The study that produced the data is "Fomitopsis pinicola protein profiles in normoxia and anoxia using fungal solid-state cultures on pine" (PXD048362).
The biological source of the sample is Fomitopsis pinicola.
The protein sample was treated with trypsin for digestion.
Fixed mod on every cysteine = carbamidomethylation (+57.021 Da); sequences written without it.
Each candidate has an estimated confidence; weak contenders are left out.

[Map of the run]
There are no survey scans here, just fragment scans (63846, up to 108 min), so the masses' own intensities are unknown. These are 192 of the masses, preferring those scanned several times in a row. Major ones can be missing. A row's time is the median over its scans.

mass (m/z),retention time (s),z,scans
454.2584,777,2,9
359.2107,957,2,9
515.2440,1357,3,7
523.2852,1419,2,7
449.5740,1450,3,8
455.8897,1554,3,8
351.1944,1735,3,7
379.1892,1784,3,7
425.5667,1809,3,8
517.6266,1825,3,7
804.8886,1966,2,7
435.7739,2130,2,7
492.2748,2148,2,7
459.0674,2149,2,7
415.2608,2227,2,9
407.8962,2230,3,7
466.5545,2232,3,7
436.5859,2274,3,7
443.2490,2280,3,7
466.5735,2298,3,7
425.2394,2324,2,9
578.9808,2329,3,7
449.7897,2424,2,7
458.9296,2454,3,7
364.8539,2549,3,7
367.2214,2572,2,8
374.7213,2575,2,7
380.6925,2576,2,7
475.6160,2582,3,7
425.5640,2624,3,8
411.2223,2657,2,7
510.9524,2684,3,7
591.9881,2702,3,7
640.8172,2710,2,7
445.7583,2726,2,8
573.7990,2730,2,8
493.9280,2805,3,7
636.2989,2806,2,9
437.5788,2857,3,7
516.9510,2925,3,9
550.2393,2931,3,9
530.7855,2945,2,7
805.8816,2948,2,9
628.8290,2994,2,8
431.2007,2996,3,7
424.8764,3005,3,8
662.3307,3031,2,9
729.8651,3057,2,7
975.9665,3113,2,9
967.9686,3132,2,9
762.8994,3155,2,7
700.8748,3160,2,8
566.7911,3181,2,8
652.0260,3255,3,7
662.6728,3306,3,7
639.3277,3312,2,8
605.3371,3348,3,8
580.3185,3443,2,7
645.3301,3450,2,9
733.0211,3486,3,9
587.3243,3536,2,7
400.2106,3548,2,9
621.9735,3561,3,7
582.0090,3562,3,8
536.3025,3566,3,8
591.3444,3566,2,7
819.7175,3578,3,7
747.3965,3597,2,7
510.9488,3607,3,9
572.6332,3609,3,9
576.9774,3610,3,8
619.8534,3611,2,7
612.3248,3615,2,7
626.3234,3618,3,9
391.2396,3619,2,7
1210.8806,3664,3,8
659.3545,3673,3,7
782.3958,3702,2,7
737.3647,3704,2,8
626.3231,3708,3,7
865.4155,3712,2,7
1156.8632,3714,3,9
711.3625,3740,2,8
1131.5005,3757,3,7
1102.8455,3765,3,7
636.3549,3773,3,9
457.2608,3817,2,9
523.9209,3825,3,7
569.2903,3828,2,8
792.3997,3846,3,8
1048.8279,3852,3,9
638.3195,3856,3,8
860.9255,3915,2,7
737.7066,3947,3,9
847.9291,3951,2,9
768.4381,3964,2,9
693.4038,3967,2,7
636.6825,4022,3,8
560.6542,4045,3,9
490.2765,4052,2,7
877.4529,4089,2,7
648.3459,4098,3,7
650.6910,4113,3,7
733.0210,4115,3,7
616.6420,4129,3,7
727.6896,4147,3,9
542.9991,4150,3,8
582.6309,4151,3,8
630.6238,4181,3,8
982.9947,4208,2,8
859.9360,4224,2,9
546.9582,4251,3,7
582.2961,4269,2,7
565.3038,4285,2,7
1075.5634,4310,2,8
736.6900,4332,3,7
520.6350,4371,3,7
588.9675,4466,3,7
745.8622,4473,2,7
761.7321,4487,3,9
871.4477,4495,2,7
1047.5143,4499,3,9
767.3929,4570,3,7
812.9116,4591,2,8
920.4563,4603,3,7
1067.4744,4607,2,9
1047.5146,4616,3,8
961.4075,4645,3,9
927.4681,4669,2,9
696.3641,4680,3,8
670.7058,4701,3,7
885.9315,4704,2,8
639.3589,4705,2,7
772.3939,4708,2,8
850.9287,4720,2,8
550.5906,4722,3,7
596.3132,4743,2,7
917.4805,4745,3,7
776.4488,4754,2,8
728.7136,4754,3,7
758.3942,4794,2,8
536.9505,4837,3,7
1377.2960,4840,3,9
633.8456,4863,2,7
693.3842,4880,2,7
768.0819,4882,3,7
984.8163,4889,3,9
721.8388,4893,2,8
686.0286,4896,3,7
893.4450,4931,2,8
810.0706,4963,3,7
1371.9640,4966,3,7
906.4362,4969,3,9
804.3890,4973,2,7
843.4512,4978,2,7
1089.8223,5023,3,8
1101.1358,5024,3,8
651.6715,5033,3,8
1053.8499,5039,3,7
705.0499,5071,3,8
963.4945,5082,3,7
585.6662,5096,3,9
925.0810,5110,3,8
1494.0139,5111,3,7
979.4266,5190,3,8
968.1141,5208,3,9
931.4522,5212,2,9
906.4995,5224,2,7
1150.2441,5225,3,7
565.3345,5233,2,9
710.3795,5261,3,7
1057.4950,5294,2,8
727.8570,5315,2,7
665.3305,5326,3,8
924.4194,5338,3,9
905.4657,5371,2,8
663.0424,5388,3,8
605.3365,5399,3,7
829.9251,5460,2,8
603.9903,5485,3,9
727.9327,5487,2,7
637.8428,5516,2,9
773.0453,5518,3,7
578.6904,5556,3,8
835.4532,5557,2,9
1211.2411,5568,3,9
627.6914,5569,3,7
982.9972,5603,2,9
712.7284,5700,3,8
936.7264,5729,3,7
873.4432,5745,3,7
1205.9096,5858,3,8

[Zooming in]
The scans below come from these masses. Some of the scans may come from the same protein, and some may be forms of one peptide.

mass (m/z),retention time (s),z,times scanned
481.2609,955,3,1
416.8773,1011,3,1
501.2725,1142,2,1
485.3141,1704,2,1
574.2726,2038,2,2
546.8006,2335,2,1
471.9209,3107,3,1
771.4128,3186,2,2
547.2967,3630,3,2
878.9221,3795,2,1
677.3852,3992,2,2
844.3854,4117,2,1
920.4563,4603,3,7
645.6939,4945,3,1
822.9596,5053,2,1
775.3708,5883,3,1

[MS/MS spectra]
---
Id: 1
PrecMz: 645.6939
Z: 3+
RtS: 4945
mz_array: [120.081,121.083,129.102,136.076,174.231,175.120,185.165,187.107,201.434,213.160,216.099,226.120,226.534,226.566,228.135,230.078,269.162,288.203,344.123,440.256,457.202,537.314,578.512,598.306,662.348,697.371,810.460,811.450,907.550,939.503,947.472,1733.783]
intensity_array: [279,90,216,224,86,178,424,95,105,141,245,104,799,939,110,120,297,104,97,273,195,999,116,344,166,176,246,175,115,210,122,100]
Possible peptides:
* LVTNILDNLELVSAQHR (0.90)
Source protein: Uncharacterized protein (FOMPIDRAFT_97285, S8ECV4, Fomitopsis schrenkii)
Fragment annotation:
- a2, 185.165
- y5, 598.306
- y7, 810.460
- y8, 939.503
- y1, 175.120
- y6, 697.371
- b2, 213.160

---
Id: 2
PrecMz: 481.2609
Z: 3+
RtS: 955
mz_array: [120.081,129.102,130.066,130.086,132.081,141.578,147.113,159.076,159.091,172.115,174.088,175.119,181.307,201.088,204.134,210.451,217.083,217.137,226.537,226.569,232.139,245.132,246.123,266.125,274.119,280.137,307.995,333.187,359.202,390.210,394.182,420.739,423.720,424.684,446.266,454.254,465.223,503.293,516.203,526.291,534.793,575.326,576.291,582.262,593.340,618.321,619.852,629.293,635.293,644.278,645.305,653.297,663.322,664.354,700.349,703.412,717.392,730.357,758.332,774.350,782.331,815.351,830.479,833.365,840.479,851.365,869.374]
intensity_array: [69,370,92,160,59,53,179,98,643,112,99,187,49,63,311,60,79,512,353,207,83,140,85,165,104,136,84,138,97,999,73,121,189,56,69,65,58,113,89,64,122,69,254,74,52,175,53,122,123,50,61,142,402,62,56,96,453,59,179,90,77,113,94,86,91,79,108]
Possible peptides:
* NSGLEVHKEIASR at M+2 (0.90)
Source protein: Class E vacuolar protein-sorting machinery protein HSE1 (FOMPIDRAFT_1162436, S8ECQ3, Fomitopsis schrenkii)
Fragment annotation:
- y1, 175.119
- y3, 333.187
- y9²⁺, 534.793
- y7²⁺, 420.739
- a2, 174.088
- y6, 703.412
- y7, 840.479
- y4, 446.266
- y5, 575.326
- y11²⁺, 619.852

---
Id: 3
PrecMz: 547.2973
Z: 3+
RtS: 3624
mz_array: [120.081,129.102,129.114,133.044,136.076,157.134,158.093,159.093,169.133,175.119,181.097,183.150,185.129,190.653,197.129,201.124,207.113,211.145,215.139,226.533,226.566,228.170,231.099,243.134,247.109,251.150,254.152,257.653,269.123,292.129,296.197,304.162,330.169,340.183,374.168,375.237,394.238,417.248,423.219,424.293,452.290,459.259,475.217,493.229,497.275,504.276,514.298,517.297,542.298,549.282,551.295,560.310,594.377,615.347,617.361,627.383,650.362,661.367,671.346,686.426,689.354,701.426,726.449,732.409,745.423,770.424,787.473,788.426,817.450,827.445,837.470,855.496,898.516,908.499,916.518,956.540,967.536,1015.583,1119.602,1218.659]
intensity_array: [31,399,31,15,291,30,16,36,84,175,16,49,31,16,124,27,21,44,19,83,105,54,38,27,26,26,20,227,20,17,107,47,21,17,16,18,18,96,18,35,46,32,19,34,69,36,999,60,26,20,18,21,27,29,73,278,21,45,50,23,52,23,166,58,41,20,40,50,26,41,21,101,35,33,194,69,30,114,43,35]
Possible peptides:
* HIEPALAYQLELSR (0.99)
Source protein: Uncharacterized protein (FOMPIDRAFT_97285, S8ECV4, Fomitopsis schrenkii)
Fragment annotation:
- immonium Y, 136.076
- y1, 175.119
- y5, 617.361
- b7, 732.409
- b6, 661.367
- b10-NH3, 1119.602
- y6, 745.423
- y4, 504.276
- y7, 908.499
- immonium R, 129.114
- b2, 251.150
- y3, 375.237
- y1-NH3, 158.093
Probable co-eluting peptide: VKPVVYTEVLPLER/3 at m/z 547.99, with b2 228.170, y2 304.162, y3 417.248, b4 424.293, y4 514.298, y5 627.383, b6 686.426, y6 726.449, b7 787.473, y7 855.496, b8 916.518, y8 956.540, b9 1015.583

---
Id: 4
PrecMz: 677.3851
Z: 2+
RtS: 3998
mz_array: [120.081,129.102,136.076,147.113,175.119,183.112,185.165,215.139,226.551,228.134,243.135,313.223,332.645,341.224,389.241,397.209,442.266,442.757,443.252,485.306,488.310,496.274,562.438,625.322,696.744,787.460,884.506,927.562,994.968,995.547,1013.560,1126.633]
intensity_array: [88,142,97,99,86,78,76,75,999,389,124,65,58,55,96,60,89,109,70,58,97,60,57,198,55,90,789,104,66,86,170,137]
Possible peptides:
* AGVLEPEGIVEIK (0.99)
Source protein: Uncharacterized protein (FOMPIDRAFT_97285, S8ECV4, Fomitopsis schrenkii)
Fragment annotation:
- y8, 884.506
- b3, 228.134
- int PEGIVE, 625.322
- y9, 1013.560
- y1-H2O, 129.102
- y10, 1126.633
- int LE, 243.135
- y8²⁺, 442.757
- y1, 147.113
- y4, 488.310
- y3, 389.241
- y7, 787.460
- y9-H2O, 995.547
- int LE-CO, 215.139
- a4, 313.223
- int PEGI, 397.209
- b4, 341.224

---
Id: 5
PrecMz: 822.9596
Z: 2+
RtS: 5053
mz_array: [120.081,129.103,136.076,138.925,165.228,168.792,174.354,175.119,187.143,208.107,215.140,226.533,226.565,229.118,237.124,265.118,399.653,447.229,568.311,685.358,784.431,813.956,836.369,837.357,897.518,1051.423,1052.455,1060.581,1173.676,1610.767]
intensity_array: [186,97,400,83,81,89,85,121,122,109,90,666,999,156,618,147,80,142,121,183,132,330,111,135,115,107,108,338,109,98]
Possible peptides:
* QPVFIYIVPNGELR (0.80)
* QPIFVYIVPNGELR (0.10)
Source protein: Uncharacterized protein (FOMPIDRAFT_97285, S8ECV4, Fomitopsis schrenkii), if the peptide is right
Fragment annotation (top candidate):
- immonium Y, 136.076
- y9, 1060.581
- prec-H2O²⁺, 813.956
- immonium F, 120.081
- y6, 685.358
- y7, 784.431
- y1, 175.119
- b5-NH3, 568.311
- y8, 897.518
- b2-H2O, 208.107
- y10, 1173.676

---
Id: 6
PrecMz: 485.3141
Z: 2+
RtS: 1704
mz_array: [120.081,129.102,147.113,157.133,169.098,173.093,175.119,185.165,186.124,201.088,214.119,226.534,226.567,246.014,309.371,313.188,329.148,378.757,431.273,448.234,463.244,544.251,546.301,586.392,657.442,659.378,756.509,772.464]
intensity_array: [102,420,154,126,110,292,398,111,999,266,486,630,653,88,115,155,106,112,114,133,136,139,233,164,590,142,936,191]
Possible peptides:
* NVVAAVLKR (0.95)
Source protein: Class E vacuolar protein-sorting machinery protein HSE1 (FOMPIDRAFT_1162436, S8ECQ3, Fomitopsis schrenkii)
Fragment annotation:
- a2, 186.124
- y7, 756.509
- y6, 657.442
- b2, 214.119
- y1, 175.119
- b3, 313.188
- y7²⁺, 378.757

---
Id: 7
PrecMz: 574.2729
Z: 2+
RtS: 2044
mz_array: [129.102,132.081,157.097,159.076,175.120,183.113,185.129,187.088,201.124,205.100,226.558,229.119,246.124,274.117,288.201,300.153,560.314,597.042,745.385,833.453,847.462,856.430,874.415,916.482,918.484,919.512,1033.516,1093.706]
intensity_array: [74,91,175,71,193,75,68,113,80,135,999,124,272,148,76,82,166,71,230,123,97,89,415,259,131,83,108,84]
Possible peptides:
* SWEEEQAIR (0.98)
Source protein: Uncharacterized protein (FOMPIDRAFT_97285, S8ECV4, Fomitopsis schrenkii)
Fragment annotation:
- y7, 874.415
- a2, 246.124
- y6, 745.385
- y1, 175.120
- b2, 274.117
- y7-H2O, 856.430
- y2, 288.201

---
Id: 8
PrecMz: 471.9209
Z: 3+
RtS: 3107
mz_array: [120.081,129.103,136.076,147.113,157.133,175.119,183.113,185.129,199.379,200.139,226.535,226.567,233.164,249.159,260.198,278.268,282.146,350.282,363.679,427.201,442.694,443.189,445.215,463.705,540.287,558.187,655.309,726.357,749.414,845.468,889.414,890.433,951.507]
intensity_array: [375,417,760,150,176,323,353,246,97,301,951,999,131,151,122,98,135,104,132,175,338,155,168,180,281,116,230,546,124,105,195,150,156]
Possible peptides:
* QVALLYADLHDR (0.99)
Source protein: Uncharacterized protein (FOMPIDRAFT_97285, S8ECV4, Fomitopsis schrenkii)
Fragment annotation:
- immonium Y, 136.076
- y6, 726.357
- y1, 175.119
- a2, 200.139
- y4, 540.287
- y5, 655.309
- y7, 889.414
- y3, 427.201
- y7²⁺, 445.215
- b3-NH3, 282.146
- y6²⁺, 363.679

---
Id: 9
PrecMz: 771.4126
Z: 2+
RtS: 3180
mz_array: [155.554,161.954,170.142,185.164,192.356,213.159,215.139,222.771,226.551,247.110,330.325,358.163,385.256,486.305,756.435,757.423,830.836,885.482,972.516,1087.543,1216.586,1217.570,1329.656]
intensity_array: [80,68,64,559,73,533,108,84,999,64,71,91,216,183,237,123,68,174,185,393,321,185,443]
Possible peptides:
* IVLEDSEGNVTPIR (0.99)
Source protein: Uncharacterized protein (FOMPIDRAFT_97285, S8ECV4, Fomitopsis schrenkii)
Fragment annotation:
- a2, 185.164
- b2, 213.159
- y12, 1329.656
- y10, 1087.543
- y11, 1216.586
- y7, 756.435
- y3, 385.256
- y9, 972.516
- y4, 486.305
- y8, 885.482
- int LED, 358.163

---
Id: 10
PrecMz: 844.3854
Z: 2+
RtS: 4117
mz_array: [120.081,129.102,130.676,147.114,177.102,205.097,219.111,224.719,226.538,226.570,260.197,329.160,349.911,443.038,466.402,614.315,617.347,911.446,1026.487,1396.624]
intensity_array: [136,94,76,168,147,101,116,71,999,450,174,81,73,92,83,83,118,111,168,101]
Possible peptides:
* GFSGGQQDMYDEILK (0.99)
Source protein: Uncharacterized protein (FOMPIDRAFT_97285, S8ECV4, Fomitopsis schrenkii)
Fragment annotation:
- y2, 260.197
- y1, 147.114
- y8, 1026.487
- a2, 177.102
- immonium F, 120.081
- y5, 617.347
- y7, 911.446
- b2, 205.097
- y12, 1396.624
- y1-H2O, 129.102

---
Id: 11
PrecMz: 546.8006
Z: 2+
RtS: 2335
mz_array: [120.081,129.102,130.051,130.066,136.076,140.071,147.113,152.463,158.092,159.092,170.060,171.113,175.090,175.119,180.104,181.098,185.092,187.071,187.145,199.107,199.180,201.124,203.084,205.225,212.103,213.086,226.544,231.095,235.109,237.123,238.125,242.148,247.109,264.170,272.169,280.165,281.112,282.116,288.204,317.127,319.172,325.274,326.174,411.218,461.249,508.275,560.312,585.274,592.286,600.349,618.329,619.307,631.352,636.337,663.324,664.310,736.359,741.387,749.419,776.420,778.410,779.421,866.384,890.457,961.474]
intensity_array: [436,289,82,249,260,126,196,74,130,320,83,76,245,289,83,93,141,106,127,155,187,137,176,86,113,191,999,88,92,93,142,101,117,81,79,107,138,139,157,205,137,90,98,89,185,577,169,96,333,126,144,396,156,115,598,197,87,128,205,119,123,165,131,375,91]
Possible peptides:
* ETLLQPTYK (0.99)
Source protein: Uncharacterized protein (FOMPIDRAFT_97285, S8ECV4, Fomitopsis schrenkii)
Fragment annotation:
- y4, 508.275
- y5-NH3, 619.307
- y1-H2O, 129.102
- immonium Y, 136.076
- y6, 749.419
- y1, 147.113
- b2-H2O, 213.086
- y5-H2O, 618.329
- y5, 636.337
- b3-H2O, 326.174
- y3, 411.218
- b2, 231.095
Probable co-eluting peptide: MANLACIGSR/2 at m/z 546.77, with y1 175.119, b2 203.084, b3 317.127, y3 319.172, y5 592.286, y6 663.324

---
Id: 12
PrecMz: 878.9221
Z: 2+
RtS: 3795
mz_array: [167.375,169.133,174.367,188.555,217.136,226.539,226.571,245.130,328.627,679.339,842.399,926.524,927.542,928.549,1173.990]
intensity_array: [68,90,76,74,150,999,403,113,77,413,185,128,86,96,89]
Possible peptides:
* IMEAGQVWYPNSAYK (0.60)
Source protein: Uncharacterized protein (FOMPIDRAFT_97285, S8ECV4, Fomitopsis schrenkii), if the peptide is right
Fragment annotation:
- y6, 679.339
- y7, 842.399
- a2, 217.136
- b2, 245.130

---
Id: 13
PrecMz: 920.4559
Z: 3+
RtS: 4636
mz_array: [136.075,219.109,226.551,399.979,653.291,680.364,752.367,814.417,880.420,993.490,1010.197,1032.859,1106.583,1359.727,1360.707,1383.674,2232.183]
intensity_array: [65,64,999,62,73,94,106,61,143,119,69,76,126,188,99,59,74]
Possible peptides:
* KSEIFSTYSDNQPGVLIQVYEGER (0.90)
Source protein: Transcriptional coregulator SSA1 (DAEQUDRAFT_812313, A0A165PFM6, Daedalea quercina)
Fragment annotation:
- y12, 1359.727
- y7, 880.420
- y9, 1106.583
- y8, 993.490
- y6, 752.367
- y12²⁺, 680.364
- y5, 653.291
- immonium Y, 136.075

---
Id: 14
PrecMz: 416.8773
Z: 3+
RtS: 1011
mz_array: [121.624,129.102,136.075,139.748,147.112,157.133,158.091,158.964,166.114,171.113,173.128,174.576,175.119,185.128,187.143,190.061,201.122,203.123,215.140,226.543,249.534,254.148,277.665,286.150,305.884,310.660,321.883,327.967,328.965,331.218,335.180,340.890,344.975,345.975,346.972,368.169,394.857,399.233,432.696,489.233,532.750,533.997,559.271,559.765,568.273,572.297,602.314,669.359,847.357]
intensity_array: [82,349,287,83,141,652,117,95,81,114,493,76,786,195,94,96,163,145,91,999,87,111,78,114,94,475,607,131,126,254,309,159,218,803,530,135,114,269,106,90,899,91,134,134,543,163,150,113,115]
Possible peptides:
* LASLEDSSDRR (0.99)
Source protein: Uncharacterized protein (FOMPIDRAFT_97285, S8ECV4, Fomitopsis schrenkii)
Fragment annotation:
- y9²⁺, 532.750
- y1, 175.119
- a2, 157.133
- y10²⁺, 568.273
- y5²⁺, 310.660
- y2, 331.218
- b2, 185.128
- y6²⁺, 368.169
- y10-H2O²⁺, 559.271
- y10-NH3²⁺, 559.765
- y1-NH3, 158.091
- y7-NH3, 847.357
- b3-H2O, 254.148
- y7²⁺, 432.696
- y8²⁺, 489.233
- y2²⁺, 166.114

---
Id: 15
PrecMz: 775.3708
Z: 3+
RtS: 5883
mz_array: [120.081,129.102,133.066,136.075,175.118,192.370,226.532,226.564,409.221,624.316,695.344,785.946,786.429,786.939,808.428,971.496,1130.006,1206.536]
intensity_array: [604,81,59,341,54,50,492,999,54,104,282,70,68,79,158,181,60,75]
Possible peptides:
* IGSFGPQEDQFFYLASQYAR (0.90)
Source protein: Uncharacterized protein (FOMPIDRAFT_97285, S8ECV4, Fomitopsis schrenkii)
Fragment annotation:
- immonium F, 120.081
- immonium Y, 136.075
- y6, 695.344
- y8, 971.496
- y7, 808.428
- b11, 1206.536
- y1, 175.118
- y3, 409.221

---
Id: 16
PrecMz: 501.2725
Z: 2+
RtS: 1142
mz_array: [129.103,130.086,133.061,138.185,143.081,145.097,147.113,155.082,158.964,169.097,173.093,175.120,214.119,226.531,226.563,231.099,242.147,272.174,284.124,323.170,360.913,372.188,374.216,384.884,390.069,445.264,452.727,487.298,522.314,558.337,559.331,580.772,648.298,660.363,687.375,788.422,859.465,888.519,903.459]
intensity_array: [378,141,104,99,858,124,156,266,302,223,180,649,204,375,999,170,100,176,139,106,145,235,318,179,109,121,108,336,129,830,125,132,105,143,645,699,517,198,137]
Possible peptides:
* AAATEALAQR (0.99)
Source protein: Uncharacterized protein (FOMPIDRAFT_97285, S8ECV4, Fomitopsis schrenkii)
Fragment annotation:
- b2, 143.081
- y5, 558.337
- y7, 788.422
- y1, 175.120
- y6, 687.375
- y8, 859.465
- y4, 487.298
- y3, 374.216
- int AT-H2O, 155.082
- b3, 214.119
- int AT, 173.093
- int TE, 231.099
- int AT-CO, 145.097

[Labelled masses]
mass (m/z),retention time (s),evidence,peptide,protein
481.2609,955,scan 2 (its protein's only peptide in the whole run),NSGLEVHKEIASR at M+2,Class E vacuolar protein-sorting machinery protein HSE1 (S8ECQ3) (rests on one peptide)
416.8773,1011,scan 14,LASLEDSSDRR,Uncharacterized protein (S8ECV4)
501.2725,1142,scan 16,AAATEALAQR,Uncharacterized protein (S8ECV4)
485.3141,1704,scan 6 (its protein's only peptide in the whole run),NVVAAVLKR,Class E vacuolar protein-sorting machinery protein HSE1 (S8ECQ3) (rests on one peptide)
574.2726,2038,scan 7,SWEEEQAIR,Uncharacterized protein (S8ECV4)
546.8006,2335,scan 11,ETLLQPTYK,Uncharacterized protein (S8ECV4)
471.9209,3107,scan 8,QVALLYADLHDR,Uncharacterized protein (S8ECV4)
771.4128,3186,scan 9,IVLEDSEGNVTPIR,Uncharacterized protein (S8ECV4)
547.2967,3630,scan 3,HIEPALAYQLELSR,Uncharacterized protein (S8ECV4)
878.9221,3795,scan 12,IMEAGQVWYPNSAYK (uncertain),"Uncharacterized protein (S8ECV4), if the peptide is right"
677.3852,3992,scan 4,AGVLEPEGIVEIK,Uncharacterized protein (S8ECV4)
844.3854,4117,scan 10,GFSGGQQDMYDEILK,Uncharacterized protein (S8ECV4)
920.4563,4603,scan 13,KSEIFSTYSDNQPGVLIQVYEGER,Transcriptional coregulator SSA1 (A0A165PFM6)
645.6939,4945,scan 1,LVTNILDNLELVSAQHR,Uncharacterized protein (S8ECV4)
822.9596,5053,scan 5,QPVFIYIVPNGELR (uncertain),"Uncharacterized protein (S8ECV4), if the peptide is right"
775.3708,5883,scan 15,IGSFGPQEDQFFYLASQYAR,Uncharacterized protein (S8ECV4)

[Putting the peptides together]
- Scans 1, 3, 4, 7, 8, 9, 10, 11, 14, 15 and 16: 11 peptides of Uncharacterized protein (FOMPIDRAFT_97285, S8ECV4, Fomitopsis schrenkii). These scans cover residues 1265-1287, 1347-1363, 1412-1425, 1580-1599, 1941-1955, 2008-2020, 2055-2085 and 2143-2153 of its 2233 residues. Scans 5 and 12 may belong here too.
- Scans 2 and 6: 2 peptides of Class E vacuolar protein-sorting machinery protein HSE1 (FOMPIDRAFT_1162436, S8ECQ3, Fomitopsis schrenkii). These scans cover residues 47-55 and 77-89 of its 804 residues.